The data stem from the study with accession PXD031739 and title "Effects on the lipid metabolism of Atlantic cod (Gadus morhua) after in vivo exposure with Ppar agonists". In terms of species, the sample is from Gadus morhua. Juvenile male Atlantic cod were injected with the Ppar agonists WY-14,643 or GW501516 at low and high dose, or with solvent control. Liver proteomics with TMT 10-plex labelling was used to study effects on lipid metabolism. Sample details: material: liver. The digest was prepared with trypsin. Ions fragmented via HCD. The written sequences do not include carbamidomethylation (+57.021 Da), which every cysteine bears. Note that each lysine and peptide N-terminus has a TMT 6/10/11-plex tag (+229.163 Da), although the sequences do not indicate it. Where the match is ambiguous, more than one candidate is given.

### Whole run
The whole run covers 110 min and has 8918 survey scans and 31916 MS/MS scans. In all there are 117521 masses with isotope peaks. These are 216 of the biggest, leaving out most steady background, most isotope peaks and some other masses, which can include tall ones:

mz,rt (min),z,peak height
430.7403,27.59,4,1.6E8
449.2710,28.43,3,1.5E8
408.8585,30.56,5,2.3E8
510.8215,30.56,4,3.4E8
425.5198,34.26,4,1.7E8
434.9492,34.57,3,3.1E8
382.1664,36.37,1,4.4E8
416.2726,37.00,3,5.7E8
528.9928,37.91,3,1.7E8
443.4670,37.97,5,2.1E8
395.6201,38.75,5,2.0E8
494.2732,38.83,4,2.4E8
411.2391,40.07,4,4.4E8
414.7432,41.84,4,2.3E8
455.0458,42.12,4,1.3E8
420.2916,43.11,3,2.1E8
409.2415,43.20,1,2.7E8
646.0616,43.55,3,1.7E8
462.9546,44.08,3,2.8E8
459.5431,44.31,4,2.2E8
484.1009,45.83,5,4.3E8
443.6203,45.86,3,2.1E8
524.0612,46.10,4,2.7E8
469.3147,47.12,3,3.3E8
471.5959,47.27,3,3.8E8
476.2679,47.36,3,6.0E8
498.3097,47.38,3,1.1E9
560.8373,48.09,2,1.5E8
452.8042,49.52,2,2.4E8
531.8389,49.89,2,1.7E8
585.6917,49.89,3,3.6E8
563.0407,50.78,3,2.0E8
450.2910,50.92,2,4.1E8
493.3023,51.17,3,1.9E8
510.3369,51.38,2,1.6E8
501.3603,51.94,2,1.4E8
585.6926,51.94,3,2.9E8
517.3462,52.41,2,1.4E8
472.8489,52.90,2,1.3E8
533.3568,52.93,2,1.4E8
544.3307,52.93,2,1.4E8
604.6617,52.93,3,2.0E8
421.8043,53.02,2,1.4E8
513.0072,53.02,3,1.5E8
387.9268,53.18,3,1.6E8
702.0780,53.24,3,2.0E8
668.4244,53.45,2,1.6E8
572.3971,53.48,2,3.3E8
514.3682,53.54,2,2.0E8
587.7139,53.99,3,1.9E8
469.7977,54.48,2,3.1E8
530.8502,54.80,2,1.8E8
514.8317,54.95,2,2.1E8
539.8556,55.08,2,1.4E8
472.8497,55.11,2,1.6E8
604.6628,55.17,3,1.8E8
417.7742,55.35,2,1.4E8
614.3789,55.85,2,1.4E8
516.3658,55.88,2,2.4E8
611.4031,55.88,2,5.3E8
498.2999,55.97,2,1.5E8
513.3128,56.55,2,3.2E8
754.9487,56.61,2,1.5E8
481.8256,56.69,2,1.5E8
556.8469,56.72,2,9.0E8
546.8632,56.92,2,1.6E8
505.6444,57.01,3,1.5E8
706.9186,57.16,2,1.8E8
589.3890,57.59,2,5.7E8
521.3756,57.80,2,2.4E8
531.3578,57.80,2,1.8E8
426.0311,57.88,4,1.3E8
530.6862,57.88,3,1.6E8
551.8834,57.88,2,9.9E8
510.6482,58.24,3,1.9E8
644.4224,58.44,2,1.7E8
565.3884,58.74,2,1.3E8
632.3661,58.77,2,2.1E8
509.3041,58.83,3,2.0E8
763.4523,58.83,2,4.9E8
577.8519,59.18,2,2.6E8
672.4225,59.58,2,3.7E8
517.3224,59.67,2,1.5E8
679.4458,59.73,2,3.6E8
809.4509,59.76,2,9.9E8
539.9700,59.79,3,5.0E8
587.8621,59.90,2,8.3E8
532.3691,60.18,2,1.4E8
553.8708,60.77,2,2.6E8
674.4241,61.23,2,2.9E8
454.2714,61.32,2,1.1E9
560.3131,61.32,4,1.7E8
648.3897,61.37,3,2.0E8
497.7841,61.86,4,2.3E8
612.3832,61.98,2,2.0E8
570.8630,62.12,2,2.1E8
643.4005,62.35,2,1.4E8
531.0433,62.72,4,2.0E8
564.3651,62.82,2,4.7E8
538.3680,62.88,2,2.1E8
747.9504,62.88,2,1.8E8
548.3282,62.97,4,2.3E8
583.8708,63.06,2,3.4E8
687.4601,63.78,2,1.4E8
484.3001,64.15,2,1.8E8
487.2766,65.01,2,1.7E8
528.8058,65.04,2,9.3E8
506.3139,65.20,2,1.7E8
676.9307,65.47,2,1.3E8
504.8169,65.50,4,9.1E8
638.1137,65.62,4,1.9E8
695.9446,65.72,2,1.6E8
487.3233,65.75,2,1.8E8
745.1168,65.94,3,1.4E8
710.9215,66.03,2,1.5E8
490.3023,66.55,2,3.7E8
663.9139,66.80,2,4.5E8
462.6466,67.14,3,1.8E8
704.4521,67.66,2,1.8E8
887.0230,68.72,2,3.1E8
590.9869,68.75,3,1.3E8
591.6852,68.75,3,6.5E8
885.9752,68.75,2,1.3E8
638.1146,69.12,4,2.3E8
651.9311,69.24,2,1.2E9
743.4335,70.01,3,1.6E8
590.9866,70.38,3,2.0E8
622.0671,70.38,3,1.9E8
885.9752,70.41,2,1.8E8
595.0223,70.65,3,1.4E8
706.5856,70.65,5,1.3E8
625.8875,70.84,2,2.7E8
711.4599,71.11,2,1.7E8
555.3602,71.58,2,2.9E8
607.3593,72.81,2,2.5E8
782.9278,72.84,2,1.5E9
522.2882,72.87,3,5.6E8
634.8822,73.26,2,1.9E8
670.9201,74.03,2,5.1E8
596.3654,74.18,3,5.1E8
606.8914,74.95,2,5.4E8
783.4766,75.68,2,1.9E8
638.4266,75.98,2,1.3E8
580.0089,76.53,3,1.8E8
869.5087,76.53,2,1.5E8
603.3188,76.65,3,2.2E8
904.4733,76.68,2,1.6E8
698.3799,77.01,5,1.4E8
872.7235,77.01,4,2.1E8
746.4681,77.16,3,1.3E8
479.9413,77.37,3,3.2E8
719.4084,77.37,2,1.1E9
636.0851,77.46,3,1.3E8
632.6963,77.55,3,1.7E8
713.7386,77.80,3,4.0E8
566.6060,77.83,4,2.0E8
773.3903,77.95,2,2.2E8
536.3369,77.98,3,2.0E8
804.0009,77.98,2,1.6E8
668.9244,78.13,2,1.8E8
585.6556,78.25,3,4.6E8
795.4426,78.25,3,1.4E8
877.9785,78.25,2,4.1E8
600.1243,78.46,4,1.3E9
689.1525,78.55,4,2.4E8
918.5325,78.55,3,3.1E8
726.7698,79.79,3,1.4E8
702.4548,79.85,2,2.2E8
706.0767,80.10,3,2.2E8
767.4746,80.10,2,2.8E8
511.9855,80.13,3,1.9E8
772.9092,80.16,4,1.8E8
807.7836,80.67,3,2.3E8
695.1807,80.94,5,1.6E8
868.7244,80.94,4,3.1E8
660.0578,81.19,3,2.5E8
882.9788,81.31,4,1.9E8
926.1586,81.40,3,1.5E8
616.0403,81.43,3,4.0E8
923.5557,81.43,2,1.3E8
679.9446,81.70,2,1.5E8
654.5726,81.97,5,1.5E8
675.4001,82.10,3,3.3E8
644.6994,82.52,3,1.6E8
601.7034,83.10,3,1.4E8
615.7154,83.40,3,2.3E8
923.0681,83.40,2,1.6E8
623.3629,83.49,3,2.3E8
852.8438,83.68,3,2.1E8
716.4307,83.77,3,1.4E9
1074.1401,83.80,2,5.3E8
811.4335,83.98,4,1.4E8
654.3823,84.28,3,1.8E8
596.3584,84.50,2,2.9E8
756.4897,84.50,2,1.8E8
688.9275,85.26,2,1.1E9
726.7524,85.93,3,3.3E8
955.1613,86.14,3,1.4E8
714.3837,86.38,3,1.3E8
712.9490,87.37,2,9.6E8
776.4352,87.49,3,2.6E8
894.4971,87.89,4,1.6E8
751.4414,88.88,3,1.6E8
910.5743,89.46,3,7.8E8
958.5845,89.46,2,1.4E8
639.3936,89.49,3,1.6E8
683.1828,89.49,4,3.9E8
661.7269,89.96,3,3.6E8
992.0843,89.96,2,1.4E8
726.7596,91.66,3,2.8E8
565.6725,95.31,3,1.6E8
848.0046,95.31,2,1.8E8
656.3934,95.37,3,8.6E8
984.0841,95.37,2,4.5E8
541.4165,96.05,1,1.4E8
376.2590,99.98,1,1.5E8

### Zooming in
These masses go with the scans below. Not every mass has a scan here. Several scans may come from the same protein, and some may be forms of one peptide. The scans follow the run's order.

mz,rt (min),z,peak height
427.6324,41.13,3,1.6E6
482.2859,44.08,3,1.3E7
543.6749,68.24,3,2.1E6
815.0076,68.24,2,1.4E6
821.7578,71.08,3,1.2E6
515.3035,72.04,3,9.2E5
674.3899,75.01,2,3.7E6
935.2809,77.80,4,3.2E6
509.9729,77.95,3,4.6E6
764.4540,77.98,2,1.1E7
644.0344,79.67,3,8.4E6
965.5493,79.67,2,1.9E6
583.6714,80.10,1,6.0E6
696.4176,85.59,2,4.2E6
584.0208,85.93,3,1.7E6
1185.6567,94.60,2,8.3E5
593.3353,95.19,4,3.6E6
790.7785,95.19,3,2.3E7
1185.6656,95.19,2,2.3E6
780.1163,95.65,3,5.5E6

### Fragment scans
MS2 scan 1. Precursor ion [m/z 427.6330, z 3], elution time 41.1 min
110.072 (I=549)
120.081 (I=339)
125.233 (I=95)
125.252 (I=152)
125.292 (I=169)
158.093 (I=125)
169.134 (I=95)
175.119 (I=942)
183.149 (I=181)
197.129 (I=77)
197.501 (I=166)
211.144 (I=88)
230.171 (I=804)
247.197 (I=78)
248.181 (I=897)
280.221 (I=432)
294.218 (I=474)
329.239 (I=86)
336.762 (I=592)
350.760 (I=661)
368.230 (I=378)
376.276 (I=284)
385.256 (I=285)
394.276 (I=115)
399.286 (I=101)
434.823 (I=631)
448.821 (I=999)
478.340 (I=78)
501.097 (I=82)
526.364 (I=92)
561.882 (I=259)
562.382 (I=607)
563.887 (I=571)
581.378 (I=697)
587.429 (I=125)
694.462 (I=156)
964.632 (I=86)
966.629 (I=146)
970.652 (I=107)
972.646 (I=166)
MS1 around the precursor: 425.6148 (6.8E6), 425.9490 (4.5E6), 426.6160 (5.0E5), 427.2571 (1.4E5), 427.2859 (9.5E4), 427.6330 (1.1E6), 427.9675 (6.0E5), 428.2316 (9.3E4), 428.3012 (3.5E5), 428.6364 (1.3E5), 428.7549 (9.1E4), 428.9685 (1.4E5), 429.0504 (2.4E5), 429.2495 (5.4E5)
Ranked matches:
  KIPVPIR | 98%
From: protein-synthesizing GTPase (EIF2S3, A0A8C4Z073)
Identified fragments: 175.119: y1, 385.256: y3, 581.378: y5, 694.462: y6, 587.429: b1, 294.218: b1^2, 350.760: b2^2, 399.286: b3^2, 448.821: b4^2, 158.093: y1-NH3, 368.230: y3-NH3, 230.171: whole tag

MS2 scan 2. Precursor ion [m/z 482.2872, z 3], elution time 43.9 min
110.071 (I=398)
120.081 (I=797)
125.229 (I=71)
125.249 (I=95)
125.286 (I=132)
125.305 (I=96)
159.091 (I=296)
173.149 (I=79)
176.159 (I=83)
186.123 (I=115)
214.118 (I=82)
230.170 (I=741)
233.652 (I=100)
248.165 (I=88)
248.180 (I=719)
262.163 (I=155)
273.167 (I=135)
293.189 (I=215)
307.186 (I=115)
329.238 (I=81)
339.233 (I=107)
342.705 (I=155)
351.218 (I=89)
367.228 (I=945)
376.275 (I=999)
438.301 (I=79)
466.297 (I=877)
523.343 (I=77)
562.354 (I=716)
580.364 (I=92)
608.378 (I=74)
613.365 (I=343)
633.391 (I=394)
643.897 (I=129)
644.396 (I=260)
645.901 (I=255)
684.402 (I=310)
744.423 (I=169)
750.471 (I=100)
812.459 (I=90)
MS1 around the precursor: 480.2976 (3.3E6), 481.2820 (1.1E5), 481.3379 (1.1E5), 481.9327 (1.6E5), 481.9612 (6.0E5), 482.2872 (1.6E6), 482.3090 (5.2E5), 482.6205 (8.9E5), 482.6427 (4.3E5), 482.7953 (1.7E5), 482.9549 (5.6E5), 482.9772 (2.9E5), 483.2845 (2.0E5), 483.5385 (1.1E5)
Ranked matches:
  HVFAQAWK | 99%
From: Coronin (coro1b, A0A8C4Z383)
Identified fragments: 376.275: y1, 562.354: y2, 633.391: y3, 367.228: b1, 466.297: b2, 233.652: b2^2, 613.365: b3, 307.186: b3^2, 684.402: b4, 342.705: b4^2, 812.459: b5, 273.167: y2-NH3^2, 744.423: y4-NH3, 339.233: a1, 438.301: a2, 110.071: immonium H, 120.081: immonium F, 159.091: immonium W, 230.170: whole tag

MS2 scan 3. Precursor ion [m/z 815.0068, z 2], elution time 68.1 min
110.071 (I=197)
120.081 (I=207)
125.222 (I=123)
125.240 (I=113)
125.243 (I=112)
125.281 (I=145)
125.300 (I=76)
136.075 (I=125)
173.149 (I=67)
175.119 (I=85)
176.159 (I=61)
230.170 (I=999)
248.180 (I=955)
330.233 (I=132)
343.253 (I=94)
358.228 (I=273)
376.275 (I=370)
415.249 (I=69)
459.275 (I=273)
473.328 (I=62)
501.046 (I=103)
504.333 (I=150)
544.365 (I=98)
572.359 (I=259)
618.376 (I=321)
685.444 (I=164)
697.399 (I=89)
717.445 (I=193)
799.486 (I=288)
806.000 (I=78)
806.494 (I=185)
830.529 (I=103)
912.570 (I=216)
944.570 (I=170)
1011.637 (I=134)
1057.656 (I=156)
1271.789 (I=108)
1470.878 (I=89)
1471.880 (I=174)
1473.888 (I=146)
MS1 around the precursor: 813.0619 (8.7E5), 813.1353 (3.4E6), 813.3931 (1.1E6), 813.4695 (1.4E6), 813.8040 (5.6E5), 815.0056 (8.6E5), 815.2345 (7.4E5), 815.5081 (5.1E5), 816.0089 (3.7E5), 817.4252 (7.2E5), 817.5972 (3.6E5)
Ranked matches:
  QTILNLVNQK | 99%
From: SAC domain-containing protein (sacm1la, A0A8C5AYQ7)
Identified fragments: 376.275: y1, 504.333: y2, 618.376: y3, 717.445: y4, 830.529: y5, 944.570: y6, 1057.656: y7, 1271.789: y9, 358.228: b1, 459.275: b2, 572.359: b3, 685.444: b4, 799.486: b5, 912.570: b6, 1011.637: b7, 330.233: a1, 544.365: a3, 806.000: p-H2O^2, 806.494: p-NH3^2, 230.170: whole tag

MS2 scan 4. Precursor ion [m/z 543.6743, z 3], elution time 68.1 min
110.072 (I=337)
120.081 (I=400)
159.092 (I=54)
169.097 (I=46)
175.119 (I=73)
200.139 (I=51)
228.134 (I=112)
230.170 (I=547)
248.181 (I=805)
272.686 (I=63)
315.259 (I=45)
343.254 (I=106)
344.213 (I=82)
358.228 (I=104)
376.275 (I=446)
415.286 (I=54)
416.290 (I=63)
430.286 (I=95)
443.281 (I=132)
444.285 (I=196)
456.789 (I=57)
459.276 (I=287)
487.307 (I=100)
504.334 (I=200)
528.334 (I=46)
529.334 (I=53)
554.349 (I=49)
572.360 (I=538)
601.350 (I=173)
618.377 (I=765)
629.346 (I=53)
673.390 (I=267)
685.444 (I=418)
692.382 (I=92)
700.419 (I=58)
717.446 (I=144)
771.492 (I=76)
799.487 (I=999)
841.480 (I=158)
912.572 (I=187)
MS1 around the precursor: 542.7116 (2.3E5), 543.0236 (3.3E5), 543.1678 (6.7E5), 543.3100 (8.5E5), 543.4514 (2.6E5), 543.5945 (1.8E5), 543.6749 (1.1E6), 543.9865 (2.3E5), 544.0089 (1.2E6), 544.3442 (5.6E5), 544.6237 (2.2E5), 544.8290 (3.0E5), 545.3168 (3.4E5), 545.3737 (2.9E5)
The same neutral mass as scan 3, at another charge and at about the same time. The peaks in common include that scan's b3, b4, b5, b6, y1, y2, y3 and y4.
Ranked matches:
  QTILNLVNQK | 99%
From: SAC domain-containing protein (sacm1la, A0A8C5AYQ7)
Identified fragments: 376.275: y1, 504.334: y2, 618.377: y3, 717.446: y4, 529.334: y7^2, 358.228: b1, 459.276: b2, 572.360: b3, 685.444: b4, 799.487: b5, 912.572: b6, 487.307: y2-NH3, 601.350: y3-NH3, 700.419: y4-NH3, 554.349: b3-H2O, 771.492: a5, 200.139: int(LN-CO), 228.134: int(LN), 230.170: whole tag

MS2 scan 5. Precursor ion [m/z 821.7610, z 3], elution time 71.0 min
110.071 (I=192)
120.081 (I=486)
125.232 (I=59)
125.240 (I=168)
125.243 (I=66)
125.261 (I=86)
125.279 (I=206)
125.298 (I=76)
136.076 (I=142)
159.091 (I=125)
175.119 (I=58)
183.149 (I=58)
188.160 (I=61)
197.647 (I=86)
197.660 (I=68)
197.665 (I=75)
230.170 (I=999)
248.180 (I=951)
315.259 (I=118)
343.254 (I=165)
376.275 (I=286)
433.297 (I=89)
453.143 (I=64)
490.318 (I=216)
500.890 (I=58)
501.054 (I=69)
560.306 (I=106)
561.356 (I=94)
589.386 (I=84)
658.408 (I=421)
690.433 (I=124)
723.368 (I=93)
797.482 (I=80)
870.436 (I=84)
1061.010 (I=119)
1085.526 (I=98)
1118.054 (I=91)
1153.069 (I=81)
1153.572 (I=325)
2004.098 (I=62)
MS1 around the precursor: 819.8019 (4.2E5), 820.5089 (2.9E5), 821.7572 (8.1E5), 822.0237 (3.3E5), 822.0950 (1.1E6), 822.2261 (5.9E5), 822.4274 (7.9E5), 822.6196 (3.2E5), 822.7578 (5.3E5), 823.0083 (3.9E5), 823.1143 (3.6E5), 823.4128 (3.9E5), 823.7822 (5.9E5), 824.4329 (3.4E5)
Ranked matches:
  LGCYFTNWSQYRPGAGK | 98%
From: chitinase (LOC115546646, A0A8C5AAK5)
Identified fragments: 376.275: y1, 433.297: y2, 561.356: y4, 658.408: y5, 1061.010: y16^2, 343.254: b1, 560.306: b3, 723.368: b4, 870.436: b5, 1085.526: b7, 797.482: y6-NH3, 315.259: a1, 120.081: immonium F, 136.076: immonium Y, 159.091: immonium W, 230.170: whole tag

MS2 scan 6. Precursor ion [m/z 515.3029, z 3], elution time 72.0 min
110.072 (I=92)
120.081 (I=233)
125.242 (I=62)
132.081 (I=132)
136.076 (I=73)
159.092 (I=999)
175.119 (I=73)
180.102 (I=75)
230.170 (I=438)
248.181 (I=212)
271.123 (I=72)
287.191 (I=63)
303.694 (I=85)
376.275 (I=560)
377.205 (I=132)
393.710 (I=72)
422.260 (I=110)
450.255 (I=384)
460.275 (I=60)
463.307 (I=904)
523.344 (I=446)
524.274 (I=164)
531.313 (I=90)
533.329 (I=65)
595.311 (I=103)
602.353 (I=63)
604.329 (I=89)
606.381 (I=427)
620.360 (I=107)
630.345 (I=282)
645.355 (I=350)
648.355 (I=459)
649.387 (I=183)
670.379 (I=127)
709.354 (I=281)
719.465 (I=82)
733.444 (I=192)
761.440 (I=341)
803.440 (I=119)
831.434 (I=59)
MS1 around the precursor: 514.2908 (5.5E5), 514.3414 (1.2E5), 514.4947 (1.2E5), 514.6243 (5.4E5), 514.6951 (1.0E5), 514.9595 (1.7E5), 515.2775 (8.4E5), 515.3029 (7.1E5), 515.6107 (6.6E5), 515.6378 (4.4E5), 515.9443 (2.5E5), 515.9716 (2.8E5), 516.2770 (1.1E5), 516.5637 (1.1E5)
Ranked matches:
  GYPTLIM(+15.99)FK | 99%
From: protein disulfide-isomerase (TXNDC5, A0A8C5CA69)
Identified fragments: 376.275: y1, 523.344: y2, 670.379: y3, 287.191: b1, 450.255: b2, 648.355: b4, 761.440: b5, 606.381: y3-CH4SO, 719.465: y4-CH4SO, 620.360: y8-H2O^2, 630.345: b4-H2O, 422.260: a2, 733.444: a5, 120.081: immonium F, 136.076: immonium Y, 230.170: whole tag

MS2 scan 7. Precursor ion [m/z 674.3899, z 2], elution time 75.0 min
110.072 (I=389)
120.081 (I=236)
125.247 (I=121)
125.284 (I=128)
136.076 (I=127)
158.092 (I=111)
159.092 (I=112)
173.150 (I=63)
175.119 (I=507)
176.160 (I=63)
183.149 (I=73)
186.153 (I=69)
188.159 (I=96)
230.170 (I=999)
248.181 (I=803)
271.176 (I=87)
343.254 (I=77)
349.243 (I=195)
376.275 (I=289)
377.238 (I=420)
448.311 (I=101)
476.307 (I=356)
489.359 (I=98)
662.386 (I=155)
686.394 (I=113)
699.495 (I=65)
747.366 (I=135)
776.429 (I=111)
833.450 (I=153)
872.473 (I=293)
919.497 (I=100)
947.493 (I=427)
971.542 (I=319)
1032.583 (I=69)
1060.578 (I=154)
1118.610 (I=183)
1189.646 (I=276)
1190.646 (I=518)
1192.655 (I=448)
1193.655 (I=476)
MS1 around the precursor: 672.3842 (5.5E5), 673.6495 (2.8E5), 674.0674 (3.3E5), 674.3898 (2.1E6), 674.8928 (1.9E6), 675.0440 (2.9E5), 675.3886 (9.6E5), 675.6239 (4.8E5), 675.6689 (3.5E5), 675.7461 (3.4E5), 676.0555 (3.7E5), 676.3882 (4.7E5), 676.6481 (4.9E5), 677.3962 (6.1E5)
Ranked matches:
  FVWNGNLLR | 99%
From: SAC domain-containing protein (sacm1la, A0A8C5AYQ7)
Identified fragments: 175.119: y1, 686.394: y6, 872.473: y7, 971.542: y8, 377.238: b1, 476.307: b2, 662.386: b3, 776.429: b4, 833.450: b5, 947.493: b6, 1060.578: b7, 158.092: y1-NH3, 271.176: y2-NH3, 349.243: a1, 448.311: a2, 919.497: a6, 1032.583: a7, 120.081: immonium F, 159.092: immonium W, 230.170: whole tag

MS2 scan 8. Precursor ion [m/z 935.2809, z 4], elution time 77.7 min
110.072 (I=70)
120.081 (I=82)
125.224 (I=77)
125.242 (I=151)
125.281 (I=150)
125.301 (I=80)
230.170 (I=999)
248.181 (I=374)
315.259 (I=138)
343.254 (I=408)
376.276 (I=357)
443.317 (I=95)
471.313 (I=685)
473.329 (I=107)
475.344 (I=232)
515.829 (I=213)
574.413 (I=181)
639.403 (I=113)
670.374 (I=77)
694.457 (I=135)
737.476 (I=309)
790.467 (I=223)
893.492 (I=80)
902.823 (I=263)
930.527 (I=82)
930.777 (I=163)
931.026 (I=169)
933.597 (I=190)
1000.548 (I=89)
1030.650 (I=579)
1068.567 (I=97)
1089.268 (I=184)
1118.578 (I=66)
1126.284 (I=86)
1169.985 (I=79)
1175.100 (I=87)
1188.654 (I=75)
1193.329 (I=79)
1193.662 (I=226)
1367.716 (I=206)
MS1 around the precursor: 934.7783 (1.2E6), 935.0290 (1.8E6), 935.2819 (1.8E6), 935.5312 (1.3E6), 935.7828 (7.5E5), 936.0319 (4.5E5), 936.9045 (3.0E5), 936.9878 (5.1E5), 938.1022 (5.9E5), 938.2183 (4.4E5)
Ranked matches:
  LQPAWNELADKYNSMEKPPVYVVK via the M+2 peak | 98%
From: protein disulfide-isomerase (TXNDC5, A0A8C5CA69)
Identified fragments: 376.276: y1, 475.344: y2, 574.413: y3, 737.476: y4, 933.597: y6, 1030.650: y7, 515.829: y7^2, 694.457: y8^2, 790.467: y14^3, 1089.268: y22^3, 343.254: b1, 471.313: b2, 639.403: b4, 1068.567: b7, 1367.716: b10, 1175.100: b16^2, 902.823: b17^3, 1000.548: b20^3, 315.259: a1, 443.317: a2, 930.527: p-NH3^4, 230.170: whole tag, 930.777: p-NH3^4 M+1, 931.026: p-NH3^4 M+2

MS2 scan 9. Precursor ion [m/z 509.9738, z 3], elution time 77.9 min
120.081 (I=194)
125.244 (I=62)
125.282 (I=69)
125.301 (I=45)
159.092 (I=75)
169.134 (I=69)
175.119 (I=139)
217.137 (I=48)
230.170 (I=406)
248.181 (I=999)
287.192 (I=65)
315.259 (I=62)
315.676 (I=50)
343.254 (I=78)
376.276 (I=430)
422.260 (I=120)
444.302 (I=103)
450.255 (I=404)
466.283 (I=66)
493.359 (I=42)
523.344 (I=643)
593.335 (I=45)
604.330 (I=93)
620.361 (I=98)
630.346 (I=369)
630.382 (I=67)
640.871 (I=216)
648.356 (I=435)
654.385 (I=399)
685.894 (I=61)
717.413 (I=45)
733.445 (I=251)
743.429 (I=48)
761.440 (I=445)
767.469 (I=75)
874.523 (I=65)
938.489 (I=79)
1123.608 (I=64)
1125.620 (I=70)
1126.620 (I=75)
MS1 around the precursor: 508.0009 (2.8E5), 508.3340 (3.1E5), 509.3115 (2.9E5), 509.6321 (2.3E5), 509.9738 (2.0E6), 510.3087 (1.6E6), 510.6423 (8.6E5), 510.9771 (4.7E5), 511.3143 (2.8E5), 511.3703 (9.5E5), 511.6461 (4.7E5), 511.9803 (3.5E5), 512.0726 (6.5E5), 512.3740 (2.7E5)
Compared with scan 6, this peptide measures about 15.99 Da lighter. The peaks in common include scan 6's b1, b2, b4, b5, y1 and y2. Shifted by that mass: scan 6's y3 to 654.385.
Ranked matches:
  GYPTLIMFK | 99%
From: protein disulfide-isomerase (TXNDC5, A0A8C5CA69)
Identified fragments: 376.276: y1, 523.344: y2, 654.385: y3, 767.469: y4, 287.192: b1, 450.255: b2, 648.356: b4, 761.440: b5, 874.523: b6, 630.346: b4-H2O, 743.429: b5-H2O, 422.260: a2, 620.361: a4, 733.445: a5, 120.081: immonium F, 230.170: whole tag

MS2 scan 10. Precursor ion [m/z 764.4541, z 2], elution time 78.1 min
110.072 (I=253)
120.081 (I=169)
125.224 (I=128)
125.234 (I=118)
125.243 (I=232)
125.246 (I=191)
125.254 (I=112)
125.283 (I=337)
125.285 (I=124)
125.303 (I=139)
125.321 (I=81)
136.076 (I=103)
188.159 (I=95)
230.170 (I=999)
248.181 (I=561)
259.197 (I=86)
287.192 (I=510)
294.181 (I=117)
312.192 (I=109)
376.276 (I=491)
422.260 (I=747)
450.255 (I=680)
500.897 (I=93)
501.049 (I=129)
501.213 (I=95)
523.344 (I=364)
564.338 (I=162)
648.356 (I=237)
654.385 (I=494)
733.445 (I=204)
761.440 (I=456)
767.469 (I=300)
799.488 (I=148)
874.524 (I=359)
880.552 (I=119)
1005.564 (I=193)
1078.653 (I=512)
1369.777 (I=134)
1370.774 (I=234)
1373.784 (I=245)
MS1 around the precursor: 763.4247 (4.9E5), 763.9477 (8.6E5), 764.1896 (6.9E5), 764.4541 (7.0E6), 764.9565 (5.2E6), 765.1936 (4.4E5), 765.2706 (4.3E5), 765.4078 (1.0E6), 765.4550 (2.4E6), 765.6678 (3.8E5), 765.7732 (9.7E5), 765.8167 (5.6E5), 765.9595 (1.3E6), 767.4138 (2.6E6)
Same neutral mass as scan 9, in a different charge state and at about the same time. Recurring here: that scan's b2, b4, b5, b6, y1, y2, y3 and y4.
Ranked matches:
  GYPTLIMFK | 99%
From: protein disulfide-isomerase (TXNDC5, A0A8C5CA69)
Identified fragments: 376.276: y1, 523.344: y2, 654.385: y3, 767.469: y4, 880.552: y5, 1078.653: y7, 287.192: b1, 450.255: b2, 648.356: b4, 761.440: b5, 874.524: b6, 1005.564: b7, 259.197: a1, 422.260: a2, 733.445: a5, 294.181: int(PTL-H2O), 312.192: int(PTL), 120.081: immonium F, 136.076: immonium Y, 230.170: whole tag

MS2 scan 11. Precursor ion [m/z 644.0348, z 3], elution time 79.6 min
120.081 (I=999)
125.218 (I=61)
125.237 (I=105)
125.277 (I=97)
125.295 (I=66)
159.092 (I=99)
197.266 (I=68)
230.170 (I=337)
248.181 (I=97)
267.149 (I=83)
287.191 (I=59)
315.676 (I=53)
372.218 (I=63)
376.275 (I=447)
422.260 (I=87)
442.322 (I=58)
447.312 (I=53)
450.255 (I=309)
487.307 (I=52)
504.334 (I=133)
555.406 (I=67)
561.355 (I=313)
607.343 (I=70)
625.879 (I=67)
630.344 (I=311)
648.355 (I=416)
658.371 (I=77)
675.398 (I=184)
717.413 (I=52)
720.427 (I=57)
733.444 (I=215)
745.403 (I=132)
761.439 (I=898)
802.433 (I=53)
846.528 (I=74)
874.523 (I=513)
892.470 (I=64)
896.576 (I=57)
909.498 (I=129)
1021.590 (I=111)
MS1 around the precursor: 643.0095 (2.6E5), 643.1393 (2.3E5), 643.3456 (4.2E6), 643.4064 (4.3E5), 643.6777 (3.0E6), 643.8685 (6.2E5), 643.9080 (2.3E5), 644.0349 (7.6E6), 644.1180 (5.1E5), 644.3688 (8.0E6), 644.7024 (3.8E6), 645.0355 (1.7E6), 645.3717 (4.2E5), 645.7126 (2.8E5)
Ranked matches:
  GYPTLLFFSNGQK | 99%
From: protein disulfide-isomerase (TXNDC5, A0A8C5CA69)
Identified fragments: 376.275: y1, 504.334: y2, 561.355: y3, 675.398: y4, 909.498: y6, 287.191: b1, 450.255: b2, 648.355: b4, 761.439: b5, 874.523: b6, 1021.590: b7, 487.307: y2-NH3, 658.371: y4-NH3, 745.403: y5-NH3, 892.470: y6-NH3, 630.344: b4-H2O, 422.260: a2, 733.444: a5, 846.528: a6, 120.081: immonium F, 230.170: whole tag

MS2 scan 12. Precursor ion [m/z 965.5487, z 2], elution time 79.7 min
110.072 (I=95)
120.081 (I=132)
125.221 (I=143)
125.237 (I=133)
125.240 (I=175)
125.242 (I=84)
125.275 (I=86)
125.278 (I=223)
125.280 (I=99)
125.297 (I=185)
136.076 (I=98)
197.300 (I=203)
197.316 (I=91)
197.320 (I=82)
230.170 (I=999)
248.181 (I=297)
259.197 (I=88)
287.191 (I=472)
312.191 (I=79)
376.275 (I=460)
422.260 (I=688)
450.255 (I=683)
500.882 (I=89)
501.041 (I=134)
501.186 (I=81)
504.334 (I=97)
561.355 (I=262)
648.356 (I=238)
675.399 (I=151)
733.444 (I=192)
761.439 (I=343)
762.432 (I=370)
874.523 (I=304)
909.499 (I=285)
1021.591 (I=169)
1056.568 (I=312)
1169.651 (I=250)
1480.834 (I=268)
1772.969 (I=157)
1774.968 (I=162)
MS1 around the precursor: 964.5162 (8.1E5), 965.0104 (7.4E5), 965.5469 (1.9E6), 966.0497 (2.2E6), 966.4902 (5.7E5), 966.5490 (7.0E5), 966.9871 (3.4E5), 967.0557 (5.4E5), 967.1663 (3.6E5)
Same neutral mass as scan 11, at another charge and at about the same time. Shared peaks include that scan's b5, b6, b7, y1, y2, y3, y4 and y6.
Ranked matches:
  GYPTLLFFSNGQK | 99%
From: protein disulfide-isomerase (TXNDC5, A0A8C5CA69)
Identified fragments: 376.275: y1, 504.334: y2, 561.355: y3, 675.399: y4, 762.432: y5, 909.499: y6, 1056.568: y7, 1169.651: y8, 1480.834: y11, 287.191: b1, 450.255: b2, 648.356: b4, 761.439: b5, 874.523: b6, 1021.591: b7, 259.197: a1, 422.260: a2, 733.444: a5, 312.191: int(PTL), 120.081: immonium F, 136.076: immonium Y, 230.170: whole tag

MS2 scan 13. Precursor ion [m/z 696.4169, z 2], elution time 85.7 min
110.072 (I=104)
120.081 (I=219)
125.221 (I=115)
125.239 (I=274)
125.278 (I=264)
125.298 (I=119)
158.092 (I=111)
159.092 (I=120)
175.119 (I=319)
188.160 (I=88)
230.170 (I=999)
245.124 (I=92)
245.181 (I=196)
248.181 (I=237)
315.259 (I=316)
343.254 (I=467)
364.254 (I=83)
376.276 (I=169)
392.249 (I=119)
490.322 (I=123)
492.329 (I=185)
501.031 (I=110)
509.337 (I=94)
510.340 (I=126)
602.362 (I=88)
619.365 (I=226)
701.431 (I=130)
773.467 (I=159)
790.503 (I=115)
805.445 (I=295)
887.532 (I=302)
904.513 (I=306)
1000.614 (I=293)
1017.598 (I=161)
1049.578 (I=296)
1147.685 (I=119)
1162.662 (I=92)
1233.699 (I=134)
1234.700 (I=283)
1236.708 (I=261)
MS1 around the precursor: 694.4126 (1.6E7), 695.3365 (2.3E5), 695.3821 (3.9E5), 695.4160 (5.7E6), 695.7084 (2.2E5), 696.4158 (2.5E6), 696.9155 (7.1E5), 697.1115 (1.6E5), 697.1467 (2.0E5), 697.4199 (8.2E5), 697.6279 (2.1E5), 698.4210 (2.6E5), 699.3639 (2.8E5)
Ranked matches:
  IFEWVLISR | 99%
From: SAC domain-containing protein (sacm1la, A0A8C5AYQ7)
Identified fragments: 175.119: y1, 773.467: y6, 1049.578: y8, 343.254: b1, 490.322: b2, 619.365: b3, 805.445: b4, 904.513: b5, 1017.598: b6, 158.092: y1-NH3, 245.124: y2-NH3, 315.259: a1, 120.081: immonium F, 159.092: immonium W, 230.170: whole tag

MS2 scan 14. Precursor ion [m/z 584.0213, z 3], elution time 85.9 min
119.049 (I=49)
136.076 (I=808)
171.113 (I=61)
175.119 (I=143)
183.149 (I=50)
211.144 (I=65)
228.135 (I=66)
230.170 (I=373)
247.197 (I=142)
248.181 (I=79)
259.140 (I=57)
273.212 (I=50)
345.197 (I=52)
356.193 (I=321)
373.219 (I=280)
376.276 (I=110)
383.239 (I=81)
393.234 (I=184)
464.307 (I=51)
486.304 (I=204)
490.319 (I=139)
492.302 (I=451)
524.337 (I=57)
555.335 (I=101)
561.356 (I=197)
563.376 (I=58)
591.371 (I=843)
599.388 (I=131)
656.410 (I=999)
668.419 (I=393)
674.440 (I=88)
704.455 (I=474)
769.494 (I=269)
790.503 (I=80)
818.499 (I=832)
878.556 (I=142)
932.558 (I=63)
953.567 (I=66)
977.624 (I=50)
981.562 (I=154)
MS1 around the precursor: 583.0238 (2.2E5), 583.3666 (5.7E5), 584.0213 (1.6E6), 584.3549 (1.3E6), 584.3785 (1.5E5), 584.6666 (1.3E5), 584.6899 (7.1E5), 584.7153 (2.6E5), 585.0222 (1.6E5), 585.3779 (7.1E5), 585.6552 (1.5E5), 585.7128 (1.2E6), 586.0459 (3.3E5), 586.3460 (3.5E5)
Ranked matches:
  YVVLNYLGLLPTR | 99%
From: BCL2 like 13 (bcl2l13, A0A8C4ZWS8)
Identified fragments: 175.119: y1, 373.219: y3, 486.304: y4, 599.388: y5, 656.410: y6, 769.494: y7, 932.558: y8, 393.234: b1, 492.302: b2, 591.371: b3, 704.455: b4, 818.499: b5, 981.562: b6, 259.140: y2-NH3, 356.193: y3-NH3, 464.307: a2, 563.376: a3, 790.503: a5, 953.567: a6, 171.113: int(LG), 183.149: int(LP-CO), 211.144: int(LP), 228.135: int(LN), 136.076: immonium Y, 230.170: whole tag

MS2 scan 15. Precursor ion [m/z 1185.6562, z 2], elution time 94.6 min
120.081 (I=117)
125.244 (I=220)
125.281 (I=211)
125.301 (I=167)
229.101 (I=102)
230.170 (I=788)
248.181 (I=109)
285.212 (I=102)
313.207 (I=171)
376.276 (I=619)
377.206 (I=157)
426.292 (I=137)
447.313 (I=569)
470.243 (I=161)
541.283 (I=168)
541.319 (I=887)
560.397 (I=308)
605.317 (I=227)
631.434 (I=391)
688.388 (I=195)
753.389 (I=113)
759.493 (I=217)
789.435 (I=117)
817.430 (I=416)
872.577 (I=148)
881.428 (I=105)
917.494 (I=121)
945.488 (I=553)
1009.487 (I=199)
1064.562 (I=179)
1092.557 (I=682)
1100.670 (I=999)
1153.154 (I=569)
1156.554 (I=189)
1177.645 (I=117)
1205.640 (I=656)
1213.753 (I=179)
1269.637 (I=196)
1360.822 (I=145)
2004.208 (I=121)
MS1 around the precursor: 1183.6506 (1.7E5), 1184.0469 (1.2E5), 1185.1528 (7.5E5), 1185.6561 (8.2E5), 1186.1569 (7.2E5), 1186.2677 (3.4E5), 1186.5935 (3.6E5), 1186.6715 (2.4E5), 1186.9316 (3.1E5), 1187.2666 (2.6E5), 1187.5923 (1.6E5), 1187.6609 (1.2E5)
Ranked matches:
  M(+15.99)LDFEQFLPMLQAIAK via the M+1 peak | 90%
From: Zgc:153867 (zgc:153867, A0A8C5BDZ9)
Identified fragments: 376.276: y1, 447.313: y2, 560.397: y3, 631.434: y4, 759.493: y5, 872.577: y6, 1100.670: y8, 1213.753: y9, 1360.822: y10, 377.206: b1, 605.317: b3, 881.428: b5, 1009.487: b6, 1156.554: b7, 1269.637: b8, 426.292: b2-CH4SO, 541.319: b3-CH4SO, 688.388: b4-CH4SO, 817.430: b5-CH4SO, 945.488: b6-CH4SO, 1092.557: b7-CH4SO, 1205.640: b8-CH4SO, 1153.154: p-CH4SO^2, 229.101: int(PM), 470.243: int(PMLQ), 541.283: int(PMLQA), 120.081: immonium F, 230.170: whole tag

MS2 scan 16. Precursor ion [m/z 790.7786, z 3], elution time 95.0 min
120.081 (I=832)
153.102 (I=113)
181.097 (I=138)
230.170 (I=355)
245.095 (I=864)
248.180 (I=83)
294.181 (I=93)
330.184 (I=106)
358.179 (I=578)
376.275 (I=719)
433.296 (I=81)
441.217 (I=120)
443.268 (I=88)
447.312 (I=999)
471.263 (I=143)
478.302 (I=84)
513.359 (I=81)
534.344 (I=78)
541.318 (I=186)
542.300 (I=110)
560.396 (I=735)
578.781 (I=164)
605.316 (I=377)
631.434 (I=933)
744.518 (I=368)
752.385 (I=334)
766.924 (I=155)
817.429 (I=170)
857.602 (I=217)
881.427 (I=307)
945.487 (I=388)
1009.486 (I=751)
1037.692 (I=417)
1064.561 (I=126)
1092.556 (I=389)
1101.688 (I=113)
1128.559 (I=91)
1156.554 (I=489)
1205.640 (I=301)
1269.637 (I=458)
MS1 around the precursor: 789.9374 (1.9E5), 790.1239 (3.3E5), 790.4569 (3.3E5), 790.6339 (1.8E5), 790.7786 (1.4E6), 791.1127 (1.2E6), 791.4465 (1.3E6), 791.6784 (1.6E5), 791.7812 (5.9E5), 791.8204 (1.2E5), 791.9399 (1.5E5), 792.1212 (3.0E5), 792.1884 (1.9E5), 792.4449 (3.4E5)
Ranked matches:
  M(+15.99)LDFEQFLPM(+15.99)LLAIAK | 99%
From: Myosin, light chain 6, alkali, smooth muscle and non-muscle (A0A8C5BS43)
Identified fragments: 376.275: y1, 447.312: y2, 560.396: y3, 631.434: y4, 744.518: y5, 857.602: y6, 1101.688: y8, 605.316: b3, 752.385: b4, 881.427: b5, 1009.486: b6, 1156.554: b7, 1269.637: b8, 1037.692: y8-CH4SO, 541.318: b3-CH4SO, 817.429: b5-CH4SO, 945.487: b6-CH4SO, 1092.556: b7-CH4SO, 1205.640: b8-CH4SO, 1128.559: a7, 245.095: int(PM(+15.99)), 358.179: int(LPM(+15.99)), 471.263: int(LPM(+15.99)L), 542.300: int(PM(+15.99)LLA), 120.081: immonium F, 230.170: whole tag

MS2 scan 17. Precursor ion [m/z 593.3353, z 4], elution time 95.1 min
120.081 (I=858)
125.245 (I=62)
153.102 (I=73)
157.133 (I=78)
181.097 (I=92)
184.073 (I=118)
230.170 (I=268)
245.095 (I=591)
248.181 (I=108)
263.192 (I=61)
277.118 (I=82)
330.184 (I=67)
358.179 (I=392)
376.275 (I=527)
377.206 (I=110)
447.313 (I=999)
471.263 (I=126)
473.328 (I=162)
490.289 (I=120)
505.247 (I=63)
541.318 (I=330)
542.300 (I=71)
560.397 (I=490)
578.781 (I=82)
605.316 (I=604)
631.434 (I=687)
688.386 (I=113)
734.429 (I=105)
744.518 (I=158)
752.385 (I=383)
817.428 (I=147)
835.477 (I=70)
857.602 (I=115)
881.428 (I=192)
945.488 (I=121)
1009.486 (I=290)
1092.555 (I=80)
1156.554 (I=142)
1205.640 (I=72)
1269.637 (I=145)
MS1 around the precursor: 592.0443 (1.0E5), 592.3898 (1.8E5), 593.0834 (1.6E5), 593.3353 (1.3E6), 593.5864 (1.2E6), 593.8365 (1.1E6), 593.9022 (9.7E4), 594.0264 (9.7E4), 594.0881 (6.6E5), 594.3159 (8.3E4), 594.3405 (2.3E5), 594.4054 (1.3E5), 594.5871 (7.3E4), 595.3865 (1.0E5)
Same neutral mass as scan 16, at another charge and at about the same time. The peaks in common include scan 16's b7, b8, y1, y2, y3, y4, y5 and y6.
Ranked matches:
  M(+15.99)LDFEQFLPM(+15.99)LLAIAK | 99%
From: Myosin, light chain 6, alkali, smooth muscle and non-muscle (A0A8C5BS43)
Identified fragments: 376.275: y1, 447.313: y2, 560.397: y3, 631.434: y4, 744.518: y5, 857.602: y6, 377.206: b1, 490.289: b2, 605.316: b3, 752.385: b4, 881.428: b5, 1009.486: b6, 1156.554: b7, 1269.637: b8, 541.318: b3-CH4SO, 688.386: b4-CH4SO, 817.428: b5-CH4SO, 945.488: b6-CH4SO, 1092.555: b7-CH4SO, 1205.640: b8-CH4SO, 245.095: int(PM(+15.99)), 277.118: int(FE), 358.179: int(LPM(+15.99)), 471.263: int(LPM(+15.99)L), 505.247: int(FLPM(+15.99)), 542.300: int(PM(+15.99)LLA), 120.081: immonium F, 230.170: whole tag

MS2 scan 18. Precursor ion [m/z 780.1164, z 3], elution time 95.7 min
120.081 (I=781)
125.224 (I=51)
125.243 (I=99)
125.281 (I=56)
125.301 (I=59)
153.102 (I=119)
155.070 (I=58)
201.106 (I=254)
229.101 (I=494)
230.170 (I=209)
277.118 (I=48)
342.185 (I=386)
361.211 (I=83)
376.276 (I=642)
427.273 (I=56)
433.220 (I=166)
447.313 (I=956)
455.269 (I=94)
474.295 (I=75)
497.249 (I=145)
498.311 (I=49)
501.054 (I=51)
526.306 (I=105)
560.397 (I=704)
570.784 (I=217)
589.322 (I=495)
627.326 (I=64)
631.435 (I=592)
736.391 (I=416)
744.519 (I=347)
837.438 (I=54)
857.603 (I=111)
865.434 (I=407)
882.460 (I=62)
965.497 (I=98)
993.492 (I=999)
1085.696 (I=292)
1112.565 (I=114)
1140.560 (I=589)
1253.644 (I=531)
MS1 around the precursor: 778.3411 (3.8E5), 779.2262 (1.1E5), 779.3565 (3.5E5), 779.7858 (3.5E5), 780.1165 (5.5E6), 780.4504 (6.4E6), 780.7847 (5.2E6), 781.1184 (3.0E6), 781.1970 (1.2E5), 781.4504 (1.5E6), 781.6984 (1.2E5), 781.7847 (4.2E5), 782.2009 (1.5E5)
Relative to scan 17, this peptide measures about 31.98 Da lighter. Shared peaks include scan 17's y1, y2, y3, y4, y5 and y6.
Ranked matches:
  MLDFEQFLPMLLAIAK | 99%
From: Myosin, light chain 6, alkali, smooth muscle and non-muscle (A0A8C5BS43)
Identified fragments: 376.276: y1, 447.313: y2, 560.397: y3, 631.435: y4, 744.519: y5, 857.603: y6, 1085.696: y8, 361.211: b1, 474.295: b2, 589.322: b3, 736.391: b4, 865.434: b5, 993.492: b6, 1140.560: b7, 1253.644: b8, 837.438: a5, 965.497: a6, 1112.565: a7, 201.106: int(PM-CO), 229.101: int(PM), 277.118: int(FE), 342.185: int(LPM), 455.269: int(LPML), 526.306: int(PMLLA), 120.081: immonium F, 230.170: whole tag

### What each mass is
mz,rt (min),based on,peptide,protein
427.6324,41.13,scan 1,KIPVPIR,EIF2S3
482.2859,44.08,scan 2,HVFAQAWK,coro1b
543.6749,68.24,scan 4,QTILNLVNQK,sacm1la
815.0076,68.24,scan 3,QTILNLVNQK,sacm1la
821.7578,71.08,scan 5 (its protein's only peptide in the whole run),LGCYFTNWSQYRPGAGK,chitinase (A0A8C5AAK5) (rests on one peptide)
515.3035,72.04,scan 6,GYPTLIM(+15.99)FK,TXNDC5
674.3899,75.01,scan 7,FVWNGNLLR,sacm1la
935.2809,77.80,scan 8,LQPAWNELADKYNSMEKPPVYVVK via the M+2 peak,TXNDC5
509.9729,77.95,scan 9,GYPTLIMFK,TXNDC5
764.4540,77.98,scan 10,GYPTLIMFK,TXNDC5
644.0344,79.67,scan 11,GYPTLLFFSNGQK,TXNDC5
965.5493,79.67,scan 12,GYPTLLFFSNGQK,TXNDC5
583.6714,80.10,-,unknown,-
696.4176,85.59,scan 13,IFEWVLISR,sacm1la
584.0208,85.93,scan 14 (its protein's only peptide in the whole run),YVVLNYLGLLPTR,bcl2l13 (rests on one peptide)
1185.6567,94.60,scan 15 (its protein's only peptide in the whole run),M(+15.99)LDFEQFLPMLQAIAK via the M+1 peak,Zgc:153867 (A0A8C5BDZ9) (rests on one peptide)
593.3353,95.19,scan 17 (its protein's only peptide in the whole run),M(+15.99)LDFEQFLPM(+15.99)LLAIAK,"Myosin, light chain 6, alkali, smooth muscle and non-muscle (A0A8C5BS43) (rests on one peptide)"
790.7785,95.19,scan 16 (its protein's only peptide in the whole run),M(+15.99)LDFEQFLPM(+15.99)LLAIAK,"Myosin, light chain 6, alkali, smooth muscle and non-muscle (A0A8C5BS43) (rests on one peptide)"
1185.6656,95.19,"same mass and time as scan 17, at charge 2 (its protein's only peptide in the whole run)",M(+15.99)LDFEQFLPM(+15.99)LLAIAK,"Myosin, light chain 6, alkali, smooth muscle and non-muscle (A0A8C5BS43) (rests on one peptide)"
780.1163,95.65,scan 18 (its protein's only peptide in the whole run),MLDFEQFLPMLLAIAK,"Myosin, light chain 6, alkali, smooth muscle and non-muscle (A0A8C5BS43) (rests on one peptide)"

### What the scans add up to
- Scans 3, 4, 7 and 13: 3 peptides of SAC domain-containing protein (sacm1la, A0A8C5AYQ7). These scans cover residues 166-174, 205-213 and 302-311 of its 587 residues.
- Scans 6, 8, 9, 10, 11 and 12: 3 peptides of protein disulfide-isomerase (TXNDC5, A0A8C5CA69). These scans cover residues 69-92, 236-248 and 377-385 of its 414 residues.